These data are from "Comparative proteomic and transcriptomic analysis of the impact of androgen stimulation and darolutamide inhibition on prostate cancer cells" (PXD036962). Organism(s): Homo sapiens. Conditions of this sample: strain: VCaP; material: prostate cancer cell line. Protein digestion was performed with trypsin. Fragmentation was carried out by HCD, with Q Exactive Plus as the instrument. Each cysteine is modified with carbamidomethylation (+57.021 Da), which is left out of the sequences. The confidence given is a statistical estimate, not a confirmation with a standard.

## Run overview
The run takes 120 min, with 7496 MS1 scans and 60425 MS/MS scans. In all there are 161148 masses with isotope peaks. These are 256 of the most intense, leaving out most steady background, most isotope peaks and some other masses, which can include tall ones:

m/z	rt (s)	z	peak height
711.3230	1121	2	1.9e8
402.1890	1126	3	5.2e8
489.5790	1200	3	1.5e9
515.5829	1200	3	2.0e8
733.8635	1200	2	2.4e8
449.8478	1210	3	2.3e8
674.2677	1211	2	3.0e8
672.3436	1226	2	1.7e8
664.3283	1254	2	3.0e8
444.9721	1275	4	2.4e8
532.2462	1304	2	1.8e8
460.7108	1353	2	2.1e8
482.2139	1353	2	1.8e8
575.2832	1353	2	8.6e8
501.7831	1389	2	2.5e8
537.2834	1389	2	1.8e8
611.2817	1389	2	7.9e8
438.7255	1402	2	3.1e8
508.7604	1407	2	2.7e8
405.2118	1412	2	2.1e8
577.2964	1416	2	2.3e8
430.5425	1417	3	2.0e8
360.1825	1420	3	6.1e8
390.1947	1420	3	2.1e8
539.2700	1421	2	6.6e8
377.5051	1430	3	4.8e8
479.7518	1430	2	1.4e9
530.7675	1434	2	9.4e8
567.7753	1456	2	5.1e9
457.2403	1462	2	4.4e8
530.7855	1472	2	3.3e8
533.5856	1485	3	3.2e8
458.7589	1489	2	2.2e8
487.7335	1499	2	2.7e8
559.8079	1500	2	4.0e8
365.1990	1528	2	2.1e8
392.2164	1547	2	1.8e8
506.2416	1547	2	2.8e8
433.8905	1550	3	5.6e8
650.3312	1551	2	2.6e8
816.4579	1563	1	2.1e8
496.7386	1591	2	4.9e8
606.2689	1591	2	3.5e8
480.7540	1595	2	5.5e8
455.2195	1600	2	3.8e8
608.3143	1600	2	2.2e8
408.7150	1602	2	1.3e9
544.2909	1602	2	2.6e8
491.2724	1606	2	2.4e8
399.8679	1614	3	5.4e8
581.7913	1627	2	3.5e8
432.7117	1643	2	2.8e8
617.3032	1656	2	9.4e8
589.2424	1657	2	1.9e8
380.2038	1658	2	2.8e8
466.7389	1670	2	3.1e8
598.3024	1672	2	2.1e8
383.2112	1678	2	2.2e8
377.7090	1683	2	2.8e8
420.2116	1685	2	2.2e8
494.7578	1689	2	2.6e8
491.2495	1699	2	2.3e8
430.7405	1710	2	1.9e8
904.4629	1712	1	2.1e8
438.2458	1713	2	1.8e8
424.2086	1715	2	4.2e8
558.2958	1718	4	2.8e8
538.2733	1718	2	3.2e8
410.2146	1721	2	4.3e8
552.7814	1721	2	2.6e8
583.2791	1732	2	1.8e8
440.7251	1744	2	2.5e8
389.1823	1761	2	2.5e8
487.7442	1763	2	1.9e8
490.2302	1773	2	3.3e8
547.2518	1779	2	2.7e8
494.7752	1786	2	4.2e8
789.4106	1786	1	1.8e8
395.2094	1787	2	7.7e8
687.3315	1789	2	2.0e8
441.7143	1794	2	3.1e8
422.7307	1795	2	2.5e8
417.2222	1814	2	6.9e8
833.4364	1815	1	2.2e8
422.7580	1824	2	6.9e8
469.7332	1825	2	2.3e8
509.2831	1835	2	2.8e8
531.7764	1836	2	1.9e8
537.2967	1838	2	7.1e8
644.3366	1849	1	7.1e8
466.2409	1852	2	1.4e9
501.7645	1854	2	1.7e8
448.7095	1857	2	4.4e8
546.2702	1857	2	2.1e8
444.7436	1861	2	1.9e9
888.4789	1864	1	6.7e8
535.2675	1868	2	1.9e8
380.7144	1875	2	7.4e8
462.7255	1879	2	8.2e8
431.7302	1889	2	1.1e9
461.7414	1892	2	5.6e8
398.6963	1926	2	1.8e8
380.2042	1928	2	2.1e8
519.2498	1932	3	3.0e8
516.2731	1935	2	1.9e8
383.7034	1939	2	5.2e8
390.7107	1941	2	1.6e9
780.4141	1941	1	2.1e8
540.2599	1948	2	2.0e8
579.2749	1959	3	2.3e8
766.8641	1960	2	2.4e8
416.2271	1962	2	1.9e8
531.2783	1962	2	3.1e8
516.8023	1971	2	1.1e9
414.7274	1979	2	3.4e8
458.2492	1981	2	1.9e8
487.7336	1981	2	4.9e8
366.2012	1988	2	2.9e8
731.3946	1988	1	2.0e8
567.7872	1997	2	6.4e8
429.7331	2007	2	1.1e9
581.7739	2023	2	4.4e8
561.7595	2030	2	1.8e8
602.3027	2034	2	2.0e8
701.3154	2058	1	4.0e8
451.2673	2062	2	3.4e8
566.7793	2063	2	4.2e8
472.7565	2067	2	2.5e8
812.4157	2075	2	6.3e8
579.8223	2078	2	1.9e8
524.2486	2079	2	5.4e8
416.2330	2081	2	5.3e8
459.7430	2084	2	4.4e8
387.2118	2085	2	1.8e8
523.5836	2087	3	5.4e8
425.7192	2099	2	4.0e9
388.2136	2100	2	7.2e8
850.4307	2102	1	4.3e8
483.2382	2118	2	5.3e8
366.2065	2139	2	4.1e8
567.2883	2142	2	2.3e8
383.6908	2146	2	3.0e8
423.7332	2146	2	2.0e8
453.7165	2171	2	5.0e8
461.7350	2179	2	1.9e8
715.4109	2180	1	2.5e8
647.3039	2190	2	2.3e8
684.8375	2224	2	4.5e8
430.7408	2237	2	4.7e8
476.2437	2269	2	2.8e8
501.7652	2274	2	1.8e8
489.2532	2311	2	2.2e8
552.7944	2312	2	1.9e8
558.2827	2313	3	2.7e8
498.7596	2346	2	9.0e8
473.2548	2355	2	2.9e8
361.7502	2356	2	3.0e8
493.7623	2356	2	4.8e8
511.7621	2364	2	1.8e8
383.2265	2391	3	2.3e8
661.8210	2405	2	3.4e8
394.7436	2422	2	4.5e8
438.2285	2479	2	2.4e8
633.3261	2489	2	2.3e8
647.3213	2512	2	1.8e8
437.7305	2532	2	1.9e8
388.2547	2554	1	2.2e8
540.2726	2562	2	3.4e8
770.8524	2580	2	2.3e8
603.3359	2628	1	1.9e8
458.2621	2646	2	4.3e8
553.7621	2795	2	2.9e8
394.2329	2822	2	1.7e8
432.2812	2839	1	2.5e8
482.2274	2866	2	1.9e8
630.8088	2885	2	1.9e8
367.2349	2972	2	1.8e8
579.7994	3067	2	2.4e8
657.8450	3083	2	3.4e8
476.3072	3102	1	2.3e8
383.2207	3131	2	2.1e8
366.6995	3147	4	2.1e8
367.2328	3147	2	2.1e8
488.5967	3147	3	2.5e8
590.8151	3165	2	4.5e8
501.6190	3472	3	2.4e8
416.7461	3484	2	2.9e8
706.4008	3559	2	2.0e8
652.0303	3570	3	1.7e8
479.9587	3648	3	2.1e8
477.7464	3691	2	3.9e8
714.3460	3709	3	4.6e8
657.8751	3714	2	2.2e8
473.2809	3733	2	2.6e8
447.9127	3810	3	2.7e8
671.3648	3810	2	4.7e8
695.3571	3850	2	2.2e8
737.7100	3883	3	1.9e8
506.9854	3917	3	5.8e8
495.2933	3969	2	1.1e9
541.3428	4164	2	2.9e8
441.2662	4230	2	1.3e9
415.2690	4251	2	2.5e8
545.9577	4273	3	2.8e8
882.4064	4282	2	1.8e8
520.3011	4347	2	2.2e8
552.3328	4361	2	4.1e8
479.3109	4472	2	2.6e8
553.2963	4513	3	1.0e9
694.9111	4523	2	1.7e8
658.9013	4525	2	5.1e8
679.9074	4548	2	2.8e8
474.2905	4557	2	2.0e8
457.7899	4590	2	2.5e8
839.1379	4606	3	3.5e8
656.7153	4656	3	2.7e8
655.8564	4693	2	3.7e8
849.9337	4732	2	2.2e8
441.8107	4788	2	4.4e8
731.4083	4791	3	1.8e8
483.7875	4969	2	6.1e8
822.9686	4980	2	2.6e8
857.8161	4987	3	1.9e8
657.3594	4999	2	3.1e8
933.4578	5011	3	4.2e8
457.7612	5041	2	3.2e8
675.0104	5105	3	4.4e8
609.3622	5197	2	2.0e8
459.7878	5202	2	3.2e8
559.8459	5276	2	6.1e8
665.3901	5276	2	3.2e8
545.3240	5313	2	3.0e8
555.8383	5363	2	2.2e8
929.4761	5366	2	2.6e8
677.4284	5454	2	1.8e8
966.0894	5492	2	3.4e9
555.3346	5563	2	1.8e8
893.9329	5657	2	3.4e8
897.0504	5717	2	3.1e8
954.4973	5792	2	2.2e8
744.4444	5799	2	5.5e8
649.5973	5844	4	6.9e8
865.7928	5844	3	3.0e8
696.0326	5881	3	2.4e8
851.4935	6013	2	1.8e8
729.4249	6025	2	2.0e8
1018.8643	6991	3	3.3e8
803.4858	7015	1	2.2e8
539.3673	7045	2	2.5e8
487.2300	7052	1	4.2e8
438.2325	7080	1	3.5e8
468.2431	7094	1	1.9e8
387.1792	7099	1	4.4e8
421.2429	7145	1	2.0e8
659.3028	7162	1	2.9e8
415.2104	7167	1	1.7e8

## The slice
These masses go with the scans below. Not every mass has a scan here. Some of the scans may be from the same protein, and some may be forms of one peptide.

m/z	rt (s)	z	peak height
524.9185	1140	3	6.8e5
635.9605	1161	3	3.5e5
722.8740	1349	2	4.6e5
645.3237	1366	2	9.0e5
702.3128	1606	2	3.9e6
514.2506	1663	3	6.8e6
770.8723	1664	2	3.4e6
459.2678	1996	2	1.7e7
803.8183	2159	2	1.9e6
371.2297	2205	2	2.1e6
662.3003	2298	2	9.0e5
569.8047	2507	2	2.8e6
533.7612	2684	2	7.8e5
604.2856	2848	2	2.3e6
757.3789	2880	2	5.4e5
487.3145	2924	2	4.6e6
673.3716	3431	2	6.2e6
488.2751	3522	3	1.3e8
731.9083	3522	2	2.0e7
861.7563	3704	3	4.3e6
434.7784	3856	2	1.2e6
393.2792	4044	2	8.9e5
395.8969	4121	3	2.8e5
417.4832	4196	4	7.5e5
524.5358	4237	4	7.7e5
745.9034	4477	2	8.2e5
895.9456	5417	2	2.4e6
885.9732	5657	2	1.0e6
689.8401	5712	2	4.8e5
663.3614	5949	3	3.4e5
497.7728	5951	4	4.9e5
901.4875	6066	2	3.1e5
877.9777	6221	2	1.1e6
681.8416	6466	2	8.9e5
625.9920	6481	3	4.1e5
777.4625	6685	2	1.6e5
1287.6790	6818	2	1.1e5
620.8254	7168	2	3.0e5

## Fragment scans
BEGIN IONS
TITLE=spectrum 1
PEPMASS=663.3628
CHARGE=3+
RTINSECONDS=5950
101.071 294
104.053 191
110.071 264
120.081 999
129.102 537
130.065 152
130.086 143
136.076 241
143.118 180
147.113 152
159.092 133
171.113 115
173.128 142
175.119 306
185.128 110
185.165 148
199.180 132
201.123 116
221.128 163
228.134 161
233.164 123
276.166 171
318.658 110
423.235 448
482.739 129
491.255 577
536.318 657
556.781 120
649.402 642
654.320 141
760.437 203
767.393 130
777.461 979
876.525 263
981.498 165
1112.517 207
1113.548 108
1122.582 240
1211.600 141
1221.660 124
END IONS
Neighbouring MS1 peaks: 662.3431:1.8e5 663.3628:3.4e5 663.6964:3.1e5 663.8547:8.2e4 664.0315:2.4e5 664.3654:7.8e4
Putative peptide: KSAEHTLVDMVQLLFTR - 99%
Assignments:
120.081  imm(F)
777.461  y6
536.318  y4
649.402  y5
491.255  b9++
423.235  y3
175.119  y1
101.071  imm(Q)
110.071  imm(H)
876.525  y7
760.437  y6-NH3
104.053  imm(M)
276.166  y2
981.498  b9
228.134  internal-VQ
654.320  b6
1211.600  b11
482.739  b9-NH3++
1221.660  y10
318.658  b6-H2O++

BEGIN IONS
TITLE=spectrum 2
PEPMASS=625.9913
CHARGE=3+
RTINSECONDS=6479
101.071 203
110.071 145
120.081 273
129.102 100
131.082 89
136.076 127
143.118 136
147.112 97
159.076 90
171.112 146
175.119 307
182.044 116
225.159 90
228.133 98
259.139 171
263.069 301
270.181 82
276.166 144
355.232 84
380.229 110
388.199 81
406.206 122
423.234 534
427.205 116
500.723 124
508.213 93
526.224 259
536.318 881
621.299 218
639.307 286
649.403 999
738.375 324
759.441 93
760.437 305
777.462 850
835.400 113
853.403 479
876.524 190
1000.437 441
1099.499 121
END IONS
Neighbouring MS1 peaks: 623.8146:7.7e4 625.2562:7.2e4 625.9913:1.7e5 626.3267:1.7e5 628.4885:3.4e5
Against scan 1, this peptide measures about 112.11 Da lighter. Shared peaks include scan 1's y1, y2, y3, y4, y5, y6 and y7. Shifted by that mass: scan 1's b11 to 1099.499 (b10 here).
Putative peptide: SAEHTLVDM(ox)VQLLFTR - 99%
Assignments:
649.403  y5
536.318  y4
777.462  y6
423.234  y3
853.403  b8
1000.437  b9
738.375  b7
175.119  y1
760.437  y6-NH3
263.069  internal-DM(ox)
639.307  b6
120.081  imm(F)
526.224  b5
621.299  b6-H2O
101.071  imm(Q)
876.524  y7
259.139  y2-NH3
110.071  imm(H)
276.166  y2
500.723  b9++
406.206  y3-NH3
1099.499  b10
427.205  b8++
835.400  b8-H2O
380.229  y6-H2O++
228.133  internal-VQ
508.213  b5-H2O
159.076  b2
131.082  a2
355.232  internal-QLL

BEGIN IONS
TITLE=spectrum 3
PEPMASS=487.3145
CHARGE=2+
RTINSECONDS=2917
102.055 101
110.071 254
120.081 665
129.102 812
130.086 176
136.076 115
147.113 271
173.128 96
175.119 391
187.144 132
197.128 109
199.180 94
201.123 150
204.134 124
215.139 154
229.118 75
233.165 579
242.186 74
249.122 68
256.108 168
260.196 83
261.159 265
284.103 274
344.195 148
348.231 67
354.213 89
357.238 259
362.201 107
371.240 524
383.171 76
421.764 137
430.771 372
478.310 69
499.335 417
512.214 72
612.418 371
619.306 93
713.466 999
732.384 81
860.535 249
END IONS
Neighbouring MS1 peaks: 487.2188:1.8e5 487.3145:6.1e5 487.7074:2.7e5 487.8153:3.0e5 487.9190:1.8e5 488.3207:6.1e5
Putative peptide: IFTLKPVR - 99%
Assignments:
713.466  y6
120.081  imm(F)
233.165  a2
371.240  y3
499.335  y4
175.119  y1
430.771  y7++
612.418  y5
261.159  b2
357.238  y6++
860.535  y7
215.139  internal-TL
344.195  b3-H2O
421.764  y7-H2O++
187.144  internal-TL-CO
197.128  internal-PV
354.213  y3-NH3
242.186  internal-LK
478.310  prec-H2O++
249.122  internal-FT
348.231  y6-H2O++

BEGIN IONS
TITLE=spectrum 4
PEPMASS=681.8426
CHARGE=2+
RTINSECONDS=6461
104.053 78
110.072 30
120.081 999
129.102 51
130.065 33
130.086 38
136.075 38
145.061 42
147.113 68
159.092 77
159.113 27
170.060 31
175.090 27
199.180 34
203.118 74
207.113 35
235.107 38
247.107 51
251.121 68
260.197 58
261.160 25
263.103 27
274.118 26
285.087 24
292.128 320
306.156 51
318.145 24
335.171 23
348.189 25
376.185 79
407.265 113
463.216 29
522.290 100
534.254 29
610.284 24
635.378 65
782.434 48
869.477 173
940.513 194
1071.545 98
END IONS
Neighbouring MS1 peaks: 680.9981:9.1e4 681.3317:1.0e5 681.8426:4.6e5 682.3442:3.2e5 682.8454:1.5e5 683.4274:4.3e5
Putative peptide: SGFMASFLDFLK - 99%
Assignments:
120.081  imm(F)
292.128  b3
940.513  y8
869.477  y7
407.265  y3
522.290  y4
1071.545  y9
376.185  internal-FLD
104.053  imm(M)
147.113  y1
635.378  y5
260.197  y2
129.102  y1-H2O
782.434  y6
145.061  b2
130.086  y1-NH3
235.107  internal-SF
207.113  internal-SF-CO
463.216  internal-SFLD
263.103  internal-DF
274.118  b3-H2O
261.160  internal-FL
348.189  internal-SFL

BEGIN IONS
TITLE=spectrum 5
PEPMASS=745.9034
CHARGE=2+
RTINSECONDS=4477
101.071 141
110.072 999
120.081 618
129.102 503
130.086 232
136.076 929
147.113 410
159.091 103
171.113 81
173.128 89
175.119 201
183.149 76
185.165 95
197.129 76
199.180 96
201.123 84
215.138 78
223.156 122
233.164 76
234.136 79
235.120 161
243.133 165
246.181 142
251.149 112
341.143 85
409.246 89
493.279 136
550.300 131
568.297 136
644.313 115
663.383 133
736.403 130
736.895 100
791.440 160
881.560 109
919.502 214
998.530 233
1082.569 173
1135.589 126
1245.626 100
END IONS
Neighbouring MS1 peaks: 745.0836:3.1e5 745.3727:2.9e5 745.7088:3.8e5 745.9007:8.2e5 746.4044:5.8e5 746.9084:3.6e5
Putative peptide: (fo)-LTLHGLQQYYVK - 70%
Assignments:
110.072  imm(H)
136.076  imm(Y)
129.102  y1-H2O
147.113  y1
998.530  y8
130.086  y1-NH3
919.502  b8
1082.569  b9
243.133  b2
791.440  b7
246.181  y2
101.071  imm(Q)
568.297  y9++
493.279  b4
663.383  b6
550.300  b5
1135.589  y9
223.156  internal-LH-CO
251.149  internal-LH
1245.626  b10
736.895  prec-H2O++
409.246  y3
171.113  internal-GL
215.138  a2

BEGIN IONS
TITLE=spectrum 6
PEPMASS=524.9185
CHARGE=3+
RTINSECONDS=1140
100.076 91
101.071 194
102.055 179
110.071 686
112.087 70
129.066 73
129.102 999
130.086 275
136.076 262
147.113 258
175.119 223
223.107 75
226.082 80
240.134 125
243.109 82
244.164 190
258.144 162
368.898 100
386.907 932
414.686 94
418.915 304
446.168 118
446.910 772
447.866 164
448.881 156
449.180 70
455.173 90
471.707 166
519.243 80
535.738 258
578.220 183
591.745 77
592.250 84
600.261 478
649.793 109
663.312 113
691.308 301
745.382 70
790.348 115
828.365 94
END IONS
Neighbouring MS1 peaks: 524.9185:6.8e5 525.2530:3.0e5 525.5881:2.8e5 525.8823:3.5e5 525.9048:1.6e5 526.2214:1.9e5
Putative peptide: RM(diox)EELHNQEVQK - 85%
Assignments:
129.102  y1-H2O
110.071  imm(H)
600.261  b9++
691.308  b5
130.086  y1-NH3
147.113  y1
535.738  b8++
101.071  imm(Q)
578.220  b4
102.055  imm(E)
471.707  b7++
258.144  y2-NH3
663.312  a5
649.793  b10++
414.686  b6++
828.365  b6
592.250  b9-NH3++ iso1
519.243  prec-NH3+++
591.745  b9-NH3++
745.382  y6
112.087  imm(R-NH3)
449.180  b3

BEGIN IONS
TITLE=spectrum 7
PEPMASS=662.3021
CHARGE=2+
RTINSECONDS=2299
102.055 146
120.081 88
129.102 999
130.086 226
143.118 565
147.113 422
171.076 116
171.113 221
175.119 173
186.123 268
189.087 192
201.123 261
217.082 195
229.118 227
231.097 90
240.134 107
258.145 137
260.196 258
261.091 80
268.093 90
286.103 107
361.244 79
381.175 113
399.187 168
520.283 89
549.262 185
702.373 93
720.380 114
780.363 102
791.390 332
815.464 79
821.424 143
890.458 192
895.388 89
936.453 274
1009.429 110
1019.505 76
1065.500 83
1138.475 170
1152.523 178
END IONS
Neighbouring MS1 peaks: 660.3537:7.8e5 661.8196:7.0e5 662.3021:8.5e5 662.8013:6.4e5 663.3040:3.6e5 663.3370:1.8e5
Putative peptide: GKENDMEMEIK - 99%
Assignments:
129.102  y1-H2O
147.113  y1
186.123  b2
260.196  y2
130.086  y1-NH3
1138.475  y9
102.055  imm(E)
1009.429  y8
780.363  y6
520.283  y4
895.388  y7
Probable co-eluting peptide: GLSEDTTEETLK, 2+, precursor 661.82. Ions: b2 171.113, b3 258.145, y3 361.244, y6 720.380, y7 821.424, y8 936.453, y9 1065.500, y10 1152.523

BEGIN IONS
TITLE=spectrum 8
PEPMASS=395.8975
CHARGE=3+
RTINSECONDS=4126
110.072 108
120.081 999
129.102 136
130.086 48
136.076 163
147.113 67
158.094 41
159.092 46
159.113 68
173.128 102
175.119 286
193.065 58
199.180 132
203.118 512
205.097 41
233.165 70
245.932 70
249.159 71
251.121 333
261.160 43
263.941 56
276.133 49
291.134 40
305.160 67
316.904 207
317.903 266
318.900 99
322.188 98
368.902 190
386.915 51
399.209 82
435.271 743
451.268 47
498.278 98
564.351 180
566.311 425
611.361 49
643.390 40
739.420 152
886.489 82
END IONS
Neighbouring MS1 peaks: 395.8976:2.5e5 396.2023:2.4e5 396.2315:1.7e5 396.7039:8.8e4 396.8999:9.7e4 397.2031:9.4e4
Putative peptide: VSLFGALVHSR - 99%
Assignments:
120.081  imm(F)
175.119  y1
739.420  y7
110.072  imm(H)
498.278  y4
399.209  y3
886.489  y8
159.113  a2
611.361  y5
276.133  internal-FGA
158.094  y1-NH3

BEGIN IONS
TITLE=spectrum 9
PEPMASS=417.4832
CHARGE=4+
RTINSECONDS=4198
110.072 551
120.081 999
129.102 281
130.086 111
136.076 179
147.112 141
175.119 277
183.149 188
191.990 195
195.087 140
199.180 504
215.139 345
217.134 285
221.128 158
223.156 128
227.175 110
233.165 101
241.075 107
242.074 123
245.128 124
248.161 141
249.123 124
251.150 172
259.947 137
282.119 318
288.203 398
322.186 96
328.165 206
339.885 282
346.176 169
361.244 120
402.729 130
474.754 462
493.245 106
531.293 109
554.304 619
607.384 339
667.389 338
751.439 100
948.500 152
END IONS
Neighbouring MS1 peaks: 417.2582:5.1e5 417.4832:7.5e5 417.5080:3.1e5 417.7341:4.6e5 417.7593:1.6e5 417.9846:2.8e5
Putative peptide: LPFTFLSGHIHELR - 99%
Assignments:
120.081  imm(F)
554.304  y4
110.072  imm(H)
474.754  y8++
288.203  y2
667.389  y5
282.119  internal-SGH
217.134  internal-PF-CO
175.119  y1
328.165  internal-PFT-H2O
183.149  a2
251.150  internal-HI
346.176  internal-PFT
221.128  internal-FT-CO
948.500  y8
195.087  internal-GH
402.729  y6++
223.156  internal-HI-CO
245.128  internal-PF
249.123  internal-FT
531.293  y9++
493.245  internal-PFTF

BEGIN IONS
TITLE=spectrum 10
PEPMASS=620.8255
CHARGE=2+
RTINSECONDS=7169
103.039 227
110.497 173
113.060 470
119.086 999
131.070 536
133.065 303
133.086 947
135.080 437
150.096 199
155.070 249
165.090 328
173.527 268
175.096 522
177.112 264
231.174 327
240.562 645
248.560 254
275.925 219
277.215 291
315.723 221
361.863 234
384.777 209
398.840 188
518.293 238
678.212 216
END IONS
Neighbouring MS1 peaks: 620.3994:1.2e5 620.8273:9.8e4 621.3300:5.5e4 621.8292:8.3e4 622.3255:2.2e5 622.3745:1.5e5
Putative peptide: FPFSDKEKNK at M+1 - 60%
Assignments:
518.293  y4

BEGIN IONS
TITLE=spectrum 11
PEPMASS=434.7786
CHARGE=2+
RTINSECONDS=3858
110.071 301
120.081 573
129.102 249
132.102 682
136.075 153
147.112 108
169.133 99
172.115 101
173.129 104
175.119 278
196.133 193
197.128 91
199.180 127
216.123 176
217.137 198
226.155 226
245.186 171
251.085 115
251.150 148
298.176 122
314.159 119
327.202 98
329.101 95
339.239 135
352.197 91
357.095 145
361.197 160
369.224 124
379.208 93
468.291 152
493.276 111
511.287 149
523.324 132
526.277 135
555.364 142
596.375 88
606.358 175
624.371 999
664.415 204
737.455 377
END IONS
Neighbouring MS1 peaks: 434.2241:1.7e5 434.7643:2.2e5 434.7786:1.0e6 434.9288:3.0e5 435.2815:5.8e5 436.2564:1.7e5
Putative peptide: KPTPSLLI - 99%
Assignments:
624.371  b6
132.102  y1
737.455  b7
226.155  b2
606.358  b6-H2O
245.186  y2
511.287  b5
298.176  internal-PSL
493.276  b5-H2O
327.202  b3
596.375  a6

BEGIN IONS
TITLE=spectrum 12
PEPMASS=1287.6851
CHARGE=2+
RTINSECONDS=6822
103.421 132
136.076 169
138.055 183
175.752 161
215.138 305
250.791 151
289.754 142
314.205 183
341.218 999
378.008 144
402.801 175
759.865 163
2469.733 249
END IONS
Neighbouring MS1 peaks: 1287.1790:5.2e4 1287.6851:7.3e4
Putative peptide: TIVYDLDTSGGLMEQIQALLAPPK at M+1 - 60%
Assignments:
341.218  y3
215.138  b2
314.205  b3
136.076  imm(Y)

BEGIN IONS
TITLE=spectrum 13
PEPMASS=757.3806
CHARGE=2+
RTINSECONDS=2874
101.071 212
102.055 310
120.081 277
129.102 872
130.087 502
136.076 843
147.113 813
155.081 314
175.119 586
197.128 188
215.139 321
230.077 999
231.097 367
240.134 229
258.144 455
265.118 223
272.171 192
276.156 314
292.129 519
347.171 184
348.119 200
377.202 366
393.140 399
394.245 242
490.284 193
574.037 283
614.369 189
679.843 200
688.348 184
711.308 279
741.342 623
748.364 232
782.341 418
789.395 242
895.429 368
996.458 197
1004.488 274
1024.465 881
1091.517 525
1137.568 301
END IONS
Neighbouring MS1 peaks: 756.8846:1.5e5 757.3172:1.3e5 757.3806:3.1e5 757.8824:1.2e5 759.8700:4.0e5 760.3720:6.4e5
Putative peptide: (pyro)-QAQREDALELTEK - 99%
Assignments:
1024.465  b9
129.102  y1-H2O
147.113  y1
130.087  y1-NH3
258.144  y2-H2O
782.341  b7
895.429  b8
377.202  y3
155.081  a2
276.156  y2
102.055  imm(E)
1137.568  b10
711.308  b6
748.364  prec-H2O++
101.071  imm(Q)
490.284  y4

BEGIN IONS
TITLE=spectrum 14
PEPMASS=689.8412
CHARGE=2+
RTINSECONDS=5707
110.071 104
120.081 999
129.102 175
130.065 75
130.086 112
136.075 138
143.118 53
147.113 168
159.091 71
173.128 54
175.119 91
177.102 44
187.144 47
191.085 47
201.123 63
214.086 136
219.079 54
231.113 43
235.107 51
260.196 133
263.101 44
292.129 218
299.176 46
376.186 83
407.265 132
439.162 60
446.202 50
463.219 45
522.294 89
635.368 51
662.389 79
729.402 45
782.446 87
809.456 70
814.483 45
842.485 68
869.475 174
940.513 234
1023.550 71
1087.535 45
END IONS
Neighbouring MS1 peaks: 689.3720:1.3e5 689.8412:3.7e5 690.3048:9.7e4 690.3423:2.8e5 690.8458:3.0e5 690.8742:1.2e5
Against scan 4, the neutral mass is about 16.00 Da heavier. Recurring here: scan 4's b3, y1, y2, y3, y4, y6, y7 and y8.
Putative peptide: SGFM(ox)ASFLDFLK - 99%
Assignments:
120.081  imm(F)
940.513  y8
292.129  b3
129.102  y1-H2O
869.475  y7
147.113  y1
260.196  y2
407.265  y3
130.086  y1-NH3
522.294  y4
782.446  y6
376.186  internal-FLD
1023.550  y9-CH4SO
439.162  b4
219.079  internal-M(ox)A
235.107  internal-SF
446.202  b5-CH4SO
191.085  internal-M(ox)A-CO
463.219  internal-SFLD
263.101  internal-DF

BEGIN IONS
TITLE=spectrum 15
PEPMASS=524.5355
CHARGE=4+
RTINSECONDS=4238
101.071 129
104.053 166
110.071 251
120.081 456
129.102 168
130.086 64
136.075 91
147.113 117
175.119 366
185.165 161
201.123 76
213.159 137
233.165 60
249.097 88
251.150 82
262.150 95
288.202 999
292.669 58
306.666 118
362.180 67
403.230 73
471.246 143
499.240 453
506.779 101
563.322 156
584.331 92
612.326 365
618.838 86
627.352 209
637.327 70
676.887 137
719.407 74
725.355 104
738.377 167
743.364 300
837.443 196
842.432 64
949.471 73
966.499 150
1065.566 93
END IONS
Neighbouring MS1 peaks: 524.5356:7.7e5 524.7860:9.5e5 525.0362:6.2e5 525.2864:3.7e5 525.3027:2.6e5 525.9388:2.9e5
Putative peptide: (pyro)-QHLHLMVQLLRPQDDIR - 99%
Assignments:
288.202  y2
499.240  b4
175.119  y1
612.326  b5
743.364  b6
110.071  imm(H)
627.352  y10++
104.053  imm(M)
563.322  y9++
471.246  a4
676.887  b11++
101.071  imm(Q)
306.666  b5++
725.355  b6-H2O
506.779  y8++
1065.566  b9-H2O
584.331  a5
249.097  b2
618.838  y10-NH3++
251.150  internal-HL
403.230  y3
362.180  b3
842.432  b7

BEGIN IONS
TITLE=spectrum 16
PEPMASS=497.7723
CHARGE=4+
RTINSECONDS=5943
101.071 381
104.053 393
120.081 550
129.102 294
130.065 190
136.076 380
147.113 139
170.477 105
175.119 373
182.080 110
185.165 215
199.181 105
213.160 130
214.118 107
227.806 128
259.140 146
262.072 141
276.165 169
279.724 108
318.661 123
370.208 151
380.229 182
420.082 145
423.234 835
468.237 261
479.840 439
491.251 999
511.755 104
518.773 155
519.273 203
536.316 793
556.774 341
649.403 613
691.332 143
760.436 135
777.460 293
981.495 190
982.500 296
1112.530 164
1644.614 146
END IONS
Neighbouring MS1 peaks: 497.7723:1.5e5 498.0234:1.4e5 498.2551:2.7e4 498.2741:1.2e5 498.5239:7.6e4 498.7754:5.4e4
The same neutral mass as scan 1, in a different charge state and at about the same time. Recurring here: that scan's b9, b9++, y1, y2, y3, y4, y5 and y6.
Putative peptide: KSAEHTLVDMVQLLFTR - 99%
Assignments:
491.251  b9++
423.234  y3
536.316  y4
649.403  y5
120.081  imm(F)
104.053  imm(M)
101.071  imm(Q)
175.119  y1
556.774  b10++
777.460  y6
185.165  internal-LV-CO
981.495  b9
380.229  y6-H2O++
276.165  y2
1112.530  b10
259.140  y2-NH3
760.436  y6-NH3
213.160  internal-LV
318.661  b6-H2O++

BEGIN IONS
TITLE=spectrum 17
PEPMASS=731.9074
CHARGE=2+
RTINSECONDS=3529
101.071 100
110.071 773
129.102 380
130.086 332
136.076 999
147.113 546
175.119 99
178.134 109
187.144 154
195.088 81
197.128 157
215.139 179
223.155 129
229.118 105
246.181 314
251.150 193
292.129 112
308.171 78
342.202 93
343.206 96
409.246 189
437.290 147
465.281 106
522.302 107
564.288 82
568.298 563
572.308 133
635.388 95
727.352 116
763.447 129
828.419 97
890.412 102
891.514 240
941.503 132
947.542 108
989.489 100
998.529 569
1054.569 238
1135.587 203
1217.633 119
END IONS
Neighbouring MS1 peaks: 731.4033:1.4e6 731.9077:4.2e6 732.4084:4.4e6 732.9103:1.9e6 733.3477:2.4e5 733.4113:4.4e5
Putative peptide: LTLHGLQQYYVK - 99%
Assignments:
136.076  imm(Y)
110.071  imm(H)
998.529  y8
568.298  y9++
147.113  y1
129.102  y1-H2O
130.086  y1-NH3
246.181  y2
891.514  b8
1054.569  b9
1135.587  y9
251.150  internal-LH
409.246  y3
215.139  b2
197.128  b2-H2O
187.144  a2
437.290  a4
572.308  y4
941.503  y7
223.155  internal-LH-CO
763.447  b7
1217.633  b10
292.129  internal-QY
522.302  b5
465.281  b4
101.071  imm(Q)
828.419  y6
635.388  b6
195.088  internal-HG
308.171  internal-LHG

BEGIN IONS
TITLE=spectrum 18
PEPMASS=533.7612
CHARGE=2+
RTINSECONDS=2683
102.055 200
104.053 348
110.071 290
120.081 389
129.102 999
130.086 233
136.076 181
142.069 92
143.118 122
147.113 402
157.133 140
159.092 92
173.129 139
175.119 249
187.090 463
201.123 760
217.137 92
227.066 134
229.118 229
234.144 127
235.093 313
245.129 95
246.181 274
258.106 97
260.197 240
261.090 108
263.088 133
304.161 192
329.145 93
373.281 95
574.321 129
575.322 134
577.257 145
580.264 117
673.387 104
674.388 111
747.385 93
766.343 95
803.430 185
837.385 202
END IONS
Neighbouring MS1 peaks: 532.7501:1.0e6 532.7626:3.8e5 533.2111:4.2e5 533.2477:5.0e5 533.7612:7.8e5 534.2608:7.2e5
Putative peptide: M(ox)SESQDIKL - 60%; or MMSPTGSNLK at M+1 - 10%
Different peptides fit this precursor.
Assignments, taking the likeliest candidate:
104.053  imm(M)
260.197  y2
102.055  imm(E)
373.281  y3

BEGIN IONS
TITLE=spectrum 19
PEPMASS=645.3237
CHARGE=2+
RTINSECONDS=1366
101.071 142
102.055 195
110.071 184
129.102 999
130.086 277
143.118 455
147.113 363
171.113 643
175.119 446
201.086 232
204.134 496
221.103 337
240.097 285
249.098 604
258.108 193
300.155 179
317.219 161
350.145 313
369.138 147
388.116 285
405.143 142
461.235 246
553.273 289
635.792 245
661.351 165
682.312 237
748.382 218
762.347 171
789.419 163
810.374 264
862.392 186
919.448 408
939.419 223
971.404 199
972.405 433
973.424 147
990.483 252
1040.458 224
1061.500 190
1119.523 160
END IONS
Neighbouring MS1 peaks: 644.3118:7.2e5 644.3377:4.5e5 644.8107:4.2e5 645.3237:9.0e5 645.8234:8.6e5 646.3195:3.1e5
Putative peptide: VAEAGNSSIQEGK - 99%
Assignments:
129.102  y1-H2O
171.113  b2
204.134  y2
143.118  a2
919.448  y9
147.113  y1
240.097  internal-EAG-H2O
130.086  y1-NH3
990.483  y10
461.235  y4
748.382  y7
102.055  imm(E)
258.108  internal-EAG
300.155  b3
661.351  y6
1119.523  y11
101.071  imm(Q)

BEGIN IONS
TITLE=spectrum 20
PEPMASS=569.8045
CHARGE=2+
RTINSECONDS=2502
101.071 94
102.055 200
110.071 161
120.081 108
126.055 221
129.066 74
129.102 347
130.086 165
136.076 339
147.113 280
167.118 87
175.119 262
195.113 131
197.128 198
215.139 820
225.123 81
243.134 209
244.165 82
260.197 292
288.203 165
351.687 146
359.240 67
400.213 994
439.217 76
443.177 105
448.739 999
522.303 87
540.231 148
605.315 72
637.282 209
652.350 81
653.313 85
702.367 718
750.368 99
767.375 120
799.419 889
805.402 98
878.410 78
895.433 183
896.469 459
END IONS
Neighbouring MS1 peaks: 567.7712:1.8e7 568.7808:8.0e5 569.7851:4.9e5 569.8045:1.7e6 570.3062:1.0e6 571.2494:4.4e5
Putative peptide: ELPPPSEEIK - 99%
Assignments:
448.739  y8++
400.213  y7++
799.419  y7
215.139  a2
702.367  y6
896.469  y8
129.102  y1-H2O
260.197  y2
147.113  y1
243.134  b2
637.282  internal-PPPSEE
102.055  a1
130.086  y1-NH3
540.231  internal-PPSEE
351.687  y6++
195.113  internal-PP
443.177  internal-PSEE
750.368  b7
167.118  internal-PP-CO
653.313  internal-PPSEEI
225.123  b2-H2O
605.315  y5

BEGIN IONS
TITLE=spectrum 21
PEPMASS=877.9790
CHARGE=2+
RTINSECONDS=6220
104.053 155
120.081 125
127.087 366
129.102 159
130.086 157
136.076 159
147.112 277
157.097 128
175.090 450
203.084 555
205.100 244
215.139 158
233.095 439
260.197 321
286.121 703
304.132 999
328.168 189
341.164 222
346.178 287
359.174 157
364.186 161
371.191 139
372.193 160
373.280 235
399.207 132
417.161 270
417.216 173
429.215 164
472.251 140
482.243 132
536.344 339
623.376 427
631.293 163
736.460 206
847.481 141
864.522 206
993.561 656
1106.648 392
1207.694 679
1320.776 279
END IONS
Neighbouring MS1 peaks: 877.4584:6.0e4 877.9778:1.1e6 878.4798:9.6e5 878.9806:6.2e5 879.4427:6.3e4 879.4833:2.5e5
Putative peptide: AMTMLTIEQLSYLLK - 99%
Assignments:
304.132  b3
286.121  b3-H2O
1207.694  y10
993.561  y8
203.084  b2
175.090  a2
233.095  internal-MT
623.376  y5
1106.648  y9
536.344  y4
260.197  y2
346.178  internal-TML
1320.776  y11
147.112  y1
417.161  b4-H2O
205.100  internal-MT-CO
373.280  y3
736.460  y6
864.522  y7
328.168  internal-TML-H2O
631.293  b6-H2O
364.186  internal-LSY
129.102  y1-H2O
136.076  imm(Y)
215.139  internal-LT
130.086  y1-NH3
104.053  imm(M)
371.191  internal-IEQ

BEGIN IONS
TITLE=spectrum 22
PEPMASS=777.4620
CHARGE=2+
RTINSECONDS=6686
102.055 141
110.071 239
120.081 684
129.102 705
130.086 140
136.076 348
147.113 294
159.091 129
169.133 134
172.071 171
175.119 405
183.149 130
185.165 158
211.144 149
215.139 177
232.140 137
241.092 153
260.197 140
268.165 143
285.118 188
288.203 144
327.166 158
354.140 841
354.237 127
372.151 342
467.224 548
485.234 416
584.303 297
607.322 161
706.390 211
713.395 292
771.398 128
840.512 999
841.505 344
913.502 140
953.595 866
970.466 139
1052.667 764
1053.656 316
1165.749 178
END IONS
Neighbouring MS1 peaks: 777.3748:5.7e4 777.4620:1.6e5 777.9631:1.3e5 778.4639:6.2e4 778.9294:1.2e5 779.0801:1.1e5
Putative peptide: not identified

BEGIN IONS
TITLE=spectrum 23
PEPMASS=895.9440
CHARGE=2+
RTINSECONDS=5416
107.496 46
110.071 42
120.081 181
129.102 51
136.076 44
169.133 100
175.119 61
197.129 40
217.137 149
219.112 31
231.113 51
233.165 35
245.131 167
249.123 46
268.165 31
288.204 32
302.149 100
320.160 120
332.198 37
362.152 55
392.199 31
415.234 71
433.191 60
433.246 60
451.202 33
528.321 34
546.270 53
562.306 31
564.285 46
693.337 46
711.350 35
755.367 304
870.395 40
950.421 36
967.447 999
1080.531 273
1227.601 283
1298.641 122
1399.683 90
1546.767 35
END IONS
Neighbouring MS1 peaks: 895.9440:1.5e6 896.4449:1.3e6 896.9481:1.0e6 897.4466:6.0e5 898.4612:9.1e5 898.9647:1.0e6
Putative peptide: LMFTAFLPDSTGSFTR - 99%
Assignments:
967.447  y9
755.367  y7
1227.601  y11
1080.531  y10
120.081  imm(F)
245.131  b2
217.137  a2
1298.641  y12
320.160  internal-FTA
302.149  internal-FTA-H2O
1399.683  y13
175.119  y1
433.246  internal-TAFL
546.270  b5-H2O
231.113  internal-FT-H2O
693.337  b6-H2O
249.123  internal-FT
564.285  b5
870.395  y8
332.198  internal-AFL
950.421  y9-NH3
711.350  b6
451.202  internal-MFTA
392.199  b3
219.112  internal-AF

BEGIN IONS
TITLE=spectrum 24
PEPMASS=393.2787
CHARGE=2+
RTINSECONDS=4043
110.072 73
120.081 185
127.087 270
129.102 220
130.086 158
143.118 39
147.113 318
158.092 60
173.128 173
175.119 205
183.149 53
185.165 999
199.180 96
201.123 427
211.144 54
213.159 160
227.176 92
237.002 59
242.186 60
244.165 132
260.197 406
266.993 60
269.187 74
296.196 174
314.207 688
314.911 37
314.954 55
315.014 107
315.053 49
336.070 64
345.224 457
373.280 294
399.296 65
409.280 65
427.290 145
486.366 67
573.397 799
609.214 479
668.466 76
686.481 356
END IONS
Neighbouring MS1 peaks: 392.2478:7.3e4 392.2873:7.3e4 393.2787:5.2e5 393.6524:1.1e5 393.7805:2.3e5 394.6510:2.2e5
Putative peptide: VLSILLK - 90%; or VISILIK - 10%
I/L variants: identical fragment masses.
Assignments, taking the likeliest candidate:
185.165  a2
573.397  y5
314.207  internal-LSI
201.123  internal-LS
260.197  y2
686.481  y6
147.113  y1
373.280  y3
129.102  y1-H2O
296.196  internal-LSI-H2O
173.128  internal-LS-CO
213.159  b2
130.086  y1-NH3
427.290  internal-LSIL
199.180  internal-IL-CO
227.176  internal-IL
668.466  y6-H2O
486.366  y4
242.186  y2-H2O

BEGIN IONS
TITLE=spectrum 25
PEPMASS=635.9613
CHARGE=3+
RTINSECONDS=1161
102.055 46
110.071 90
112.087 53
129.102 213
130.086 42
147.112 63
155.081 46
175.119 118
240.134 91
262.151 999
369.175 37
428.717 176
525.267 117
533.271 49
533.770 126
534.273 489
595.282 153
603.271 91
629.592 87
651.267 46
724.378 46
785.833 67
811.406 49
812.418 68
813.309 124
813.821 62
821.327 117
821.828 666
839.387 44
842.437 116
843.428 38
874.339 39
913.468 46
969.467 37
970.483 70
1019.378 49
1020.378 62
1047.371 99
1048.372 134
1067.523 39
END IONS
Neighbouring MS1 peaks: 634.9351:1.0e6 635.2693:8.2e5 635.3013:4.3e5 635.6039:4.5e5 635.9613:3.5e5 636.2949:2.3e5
Putative peptide: (pyro)-QKENSDQNHPDNQQLK - 90%
Assignments:
129.102  y1-H2O
842.437  y7
240.134  b2
110.071  imm(H)
147.112  y1
102.055  imm(E)
130.086  y1-NH3
369.175  b3

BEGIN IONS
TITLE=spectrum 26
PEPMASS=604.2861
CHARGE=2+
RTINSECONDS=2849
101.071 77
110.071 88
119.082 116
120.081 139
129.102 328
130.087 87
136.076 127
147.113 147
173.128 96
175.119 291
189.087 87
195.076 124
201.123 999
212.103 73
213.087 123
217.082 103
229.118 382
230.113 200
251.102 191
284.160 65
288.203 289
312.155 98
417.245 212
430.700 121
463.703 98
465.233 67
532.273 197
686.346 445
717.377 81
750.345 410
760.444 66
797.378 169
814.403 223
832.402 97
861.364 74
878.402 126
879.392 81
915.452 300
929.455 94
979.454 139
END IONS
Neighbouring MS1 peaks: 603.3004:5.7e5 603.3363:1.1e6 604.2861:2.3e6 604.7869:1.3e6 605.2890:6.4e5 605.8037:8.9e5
Putative peptide: DLTQM(ox)ADELR - 99%
Assignments:
201.123  a2
686.346  y6-CH4SO
750.345  y6
229.118  b2
915.452  y8-CH4SO
175.119  y1
288.203  y2
814.403  y7-CH4SO
417.245  y3
230.113  internal-TQ
532.273  y4
979.454  y8
878.402  y7
430.700  y7-H2O++
312.155  b3-H2O
101.071  imm(Q)
212.103  internal-TQ-H2O

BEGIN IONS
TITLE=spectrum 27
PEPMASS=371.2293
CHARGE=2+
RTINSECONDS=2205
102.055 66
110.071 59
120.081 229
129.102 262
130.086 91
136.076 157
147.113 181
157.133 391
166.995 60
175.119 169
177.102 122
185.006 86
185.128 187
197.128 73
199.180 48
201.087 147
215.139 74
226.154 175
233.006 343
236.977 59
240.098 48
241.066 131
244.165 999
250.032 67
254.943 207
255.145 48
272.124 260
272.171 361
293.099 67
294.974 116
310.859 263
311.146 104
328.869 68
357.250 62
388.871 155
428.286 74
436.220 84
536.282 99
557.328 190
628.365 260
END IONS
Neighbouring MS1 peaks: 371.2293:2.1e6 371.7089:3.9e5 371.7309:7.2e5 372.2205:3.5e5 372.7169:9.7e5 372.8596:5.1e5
Putative peptide: LAEALPK - 99%
Assignments:
244.165  y2
157.133  a2
129.102  y1-H2O
272.124  internal-AEA
628.365  y6
557.328  y5
185.128  b2
147.113  y1
226.154  y2-H2O
130.086  y1-NH3
428.286  y4
102.055  imm(E)
357.250  y3

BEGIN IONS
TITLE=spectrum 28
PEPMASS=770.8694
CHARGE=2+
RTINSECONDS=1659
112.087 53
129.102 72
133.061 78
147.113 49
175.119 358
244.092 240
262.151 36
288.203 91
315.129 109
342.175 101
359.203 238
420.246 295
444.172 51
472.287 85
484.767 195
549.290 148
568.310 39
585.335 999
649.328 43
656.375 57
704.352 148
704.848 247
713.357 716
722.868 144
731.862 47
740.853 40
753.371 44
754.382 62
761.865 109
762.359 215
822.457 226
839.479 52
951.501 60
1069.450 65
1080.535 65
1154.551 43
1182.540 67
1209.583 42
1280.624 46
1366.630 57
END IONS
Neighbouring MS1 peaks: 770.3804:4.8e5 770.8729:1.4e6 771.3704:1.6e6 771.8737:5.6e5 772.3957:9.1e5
Putative peptide: DQAEEEPNRIPSR - 99%
Assignments:
713.357  y12++
175.119  y1
420.246  y7++
704.848  y12-NH3++
244.092  b2
359.203  y3
822.457  y7-NH3
762.359  prec-NH3++
484.767  y8++
549.290  y9++
704.352  y12-H2O++
761.865  prec-H2O++
315.129  b3
342.175  y3-NH3
472.287  y4
1182.540  b10
1080.535  y9-NH3
1069.450  b9
951.501  y8-NH3
1366.630  b12
112.087  imm(R-NH3)
839.479  y7
444.172  b4
1280.624  y11-NH3
649.328  y11++
1209.583  y10-NH3
262.151  y2

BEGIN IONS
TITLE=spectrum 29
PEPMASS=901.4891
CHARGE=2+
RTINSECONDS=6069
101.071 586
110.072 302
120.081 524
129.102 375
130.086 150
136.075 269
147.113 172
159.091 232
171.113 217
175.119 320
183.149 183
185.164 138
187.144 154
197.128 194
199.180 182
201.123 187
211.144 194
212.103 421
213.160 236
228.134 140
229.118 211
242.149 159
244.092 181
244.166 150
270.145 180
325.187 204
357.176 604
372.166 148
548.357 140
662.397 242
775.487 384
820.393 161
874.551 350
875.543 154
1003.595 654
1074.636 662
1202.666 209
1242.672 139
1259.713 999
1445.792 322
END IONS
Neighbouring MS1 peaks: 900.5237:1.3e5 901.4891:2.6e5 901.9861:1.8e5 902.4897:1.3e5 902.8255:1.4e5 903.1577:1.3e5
Putative peptide: LDQWGQAEVLNFLLR - 99%
Assignments:
1259.713  y11
1074.636  y9
1003.595  y8
357.176  b3
101.071  imm(Q)
120.081  imm(F)
775.487  y6
874.551  y7
1445.792  y12
175.119  y1
662.397  y5
213.160  internal-VL
159.091  imm(W)
229.118  b2
201.123  a2
244.092  internal-DQ
372.166  internal-QWG
228.134  internal-LN
548.357  y4
1242.672  y11-NH3
185.164  internal-VL-CO

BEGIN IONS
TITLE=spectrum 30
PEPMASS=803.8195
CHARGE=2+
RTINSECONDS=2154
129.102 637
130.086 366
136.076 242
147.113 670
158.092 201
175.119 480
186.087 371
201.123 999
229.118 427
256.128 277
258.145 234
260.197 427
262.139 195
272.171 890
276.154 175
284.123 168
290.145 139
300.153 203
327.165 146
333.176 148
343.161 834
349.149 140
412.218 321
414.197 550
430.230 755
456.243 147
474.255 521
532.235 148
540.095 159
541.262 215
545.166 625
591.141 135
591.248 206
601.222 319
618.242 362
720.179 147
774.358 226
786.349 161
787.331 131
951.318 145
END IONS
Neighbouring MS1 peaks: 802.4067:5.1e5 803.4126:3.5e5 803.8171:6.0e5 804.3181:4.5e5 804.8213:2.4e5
Putative peptide: not identified

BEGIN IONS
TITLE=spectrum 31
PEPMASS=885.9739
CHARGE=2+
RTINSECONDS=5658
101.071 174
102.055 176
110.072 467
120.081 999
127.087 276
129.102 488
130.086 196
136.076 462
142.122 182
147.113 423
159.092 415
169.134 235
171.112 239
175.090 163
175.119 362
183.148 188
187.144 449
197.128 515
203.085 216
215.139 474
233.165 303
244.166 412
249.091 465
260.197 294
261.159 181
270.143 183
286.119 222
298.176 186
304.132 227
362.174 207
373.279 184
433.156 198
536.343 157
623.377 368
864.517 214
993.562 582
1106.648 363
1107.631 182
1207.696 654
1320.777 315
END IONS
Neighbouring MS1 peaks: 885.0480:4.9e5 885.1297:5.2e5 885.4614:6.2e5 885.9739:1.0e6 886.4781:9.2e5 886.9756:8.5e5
Compared with scan 21, the neutral mass is about 15.99 Da heavier. Recurring here: that scan's y3, y4, y5, y7, y8, y9, y10 and y11.
Putative peptide: AMTM(ox)LTIEQLSYLLK - 99%
Assignments:
1207.696  y10
993.562  y8
197.128  internal-LT-H2O
129.102  y1-H2O
215.139  internal-LT
249.091  internal-TM(ox)
136.076  imm(Y)
187.144  internal-LT-CO
147.113  y1
623.377  y5
1106.648  y9
1320.777  y11
260.197  y2
304.132  b3
286.119  b3-H2O
203.085  b2
864.517  y7
362.174  internal-TM(ox)L
433.156  b4-H2O
130.086  y1-NH3
373.279  y3
102.055  imm(E)
101.071  imm(Q)
175.090  a2
536.343  y4

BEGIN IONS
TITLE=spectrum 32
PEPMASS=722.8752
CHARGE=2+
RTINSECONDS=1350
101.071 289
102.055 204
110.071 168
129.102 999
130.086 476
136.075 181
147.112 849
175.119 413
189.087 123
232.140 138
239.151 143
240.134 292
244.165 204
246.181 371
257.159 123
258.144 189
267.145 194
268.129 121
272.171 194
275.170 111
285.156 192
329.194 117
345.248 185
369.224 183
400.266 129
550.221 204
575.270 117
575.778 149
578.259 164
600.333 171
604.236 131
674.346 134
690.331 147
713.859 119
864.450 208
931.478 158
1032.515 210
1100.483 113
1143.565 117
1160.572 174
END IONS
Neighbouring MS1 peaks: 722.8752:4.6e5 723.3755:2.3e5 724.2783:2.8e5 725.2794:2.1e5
Putative peptide: (fo)-KQQTNNQTEVVK - 65%
Assignments:
129.102  a1
147.112  y1
130.086  y1-NH3
246.181  y2
101.071  imm(Q)
1032.515  y9
102.055  imm(E)
267.145  b2-H2O
285.156  b2
345.248  y3
1160.572  y10
931.478  y8
257.159  a2
268.129  b2-NH3
713.859  prec-H2O++
1143.565  y10-NH3
1100.483  b9

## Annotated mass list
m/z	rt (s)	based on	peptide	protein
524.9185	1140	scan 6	RM(diox)EELHNQEVQK	NONO
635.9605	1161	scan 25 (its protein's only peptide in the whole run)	(pyro)-QKENSDQNHPDNQQLK	KIF15 (rests on one peptide)
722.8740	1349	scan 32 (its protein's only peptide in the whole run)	(fo)-KQQTNNQTEVVK (uncertain)	ZNF326, if the peptide is right (rests on one peptide)
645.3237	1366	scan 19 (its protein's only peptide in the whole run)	VAEAGNSSIQEGK	EMSY (rests on one peptide)
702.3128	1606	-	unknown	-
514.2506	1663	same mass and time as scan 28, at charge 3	DQAEEEPNRIPSR	MDC1
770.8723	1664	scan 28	DQAEEEPNRIPSR	MDC1
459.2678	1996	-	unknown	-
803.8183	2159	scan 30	unknown	-
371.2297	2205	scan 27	LAEALPK	BTF3
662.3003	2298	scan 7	GKENDMEMEIK	ESF1
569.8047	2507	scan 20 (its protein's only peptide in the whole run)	ELPPPSEEIK	THOC1 (rests on one peptide)
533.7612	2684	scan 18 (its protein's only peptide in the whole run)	M(ox)SESQDIKL (uncertain)	BMPR1B, if the peptide is right (rests on one peptide)
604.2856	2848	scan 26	DLTQM(ox)ADELR	NAA10
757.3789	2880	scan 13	(pyro)-QAQREDALELTEK	NOP14
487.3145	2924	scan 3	IFTLKPVR	SEH1L
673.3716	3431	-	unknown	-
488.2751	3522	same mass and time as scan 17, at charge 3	LTLHGLQQYYVK	DDX39A (or a close relative)
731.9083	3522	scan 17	LTLHGLQQYYVK	DDX39A (or a close relative)
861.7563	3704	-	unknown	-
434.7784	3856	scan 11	KPTPSLLI	PPP1R8
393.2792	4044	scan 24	VLSILLK	NFKB1 (or a close relative)
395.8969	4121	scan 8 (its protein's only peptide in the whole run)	VSLFGALVHSR	TUBGCP6 (rests on one peptide)
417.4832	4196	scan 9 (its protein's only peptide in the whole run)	LPFTFLSGHIHELR	VPS13B (rests on one peptide)
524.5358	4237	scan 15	(pyro)-QHLHLMVQLLRPQDDIR	SSH3
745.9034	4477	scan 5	(fo)-LTLHGLQQYYVK (uncertain)	DDX39A (or a close relative), if the peptide is right
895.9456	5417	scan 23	LMFTAFLPDSTGSFTR	NFKB1
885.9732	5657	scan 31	AMTM(ox)LTIEQLSYLLK	ZMYND8
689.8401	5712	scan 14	SGFM(ox)ASFLDFLK	PRR12
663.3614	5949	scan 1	KSAEHTLVDMVQLLFTR	GBF1
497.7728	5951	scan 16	KSAEHTLVDMVQLLFTR	GBF1
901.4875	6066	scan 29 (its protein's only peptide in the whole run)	LDQWGQAEVLNFLLR	AP4B1 (rests on one peptide)
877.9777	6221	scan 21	AMTMLTIEQLSYLLK	ZMYND8
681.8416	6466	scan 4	SGFMASFLDFLK	PRR12
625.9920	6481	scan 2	SAEHTLVDM(ox)VQLLFTR	GBF1
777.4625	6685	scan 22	unknown	-
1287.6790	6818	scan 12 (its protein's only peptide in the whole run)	TIVYDLDTSGGLMEQIQALLAPPK at M+1 (uncertain)	PHF12, if the peptide is right (rests on one peptide)
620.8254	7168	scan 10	FPFSDKEKNK at M+1 (uncertain)	ITPR1, if the peptide is right

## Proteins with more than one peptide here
- Scans 1, 2 and 16: 2 peptides of Golgi-specific brefeldin A-resistance guanine nucleotide exchange factor 1 (GBF1, Q92538). These scans cover residues 179-195 of its 1860 residues.
- Scans 23 and 24: 2 peptides of Nuclear factor NF-kappa-B p105 subunit (NFKB1, P19838). These scans cover residues 214-229 and 630-636 of its 968 residues. 1 of the peptides could also come from a close relative.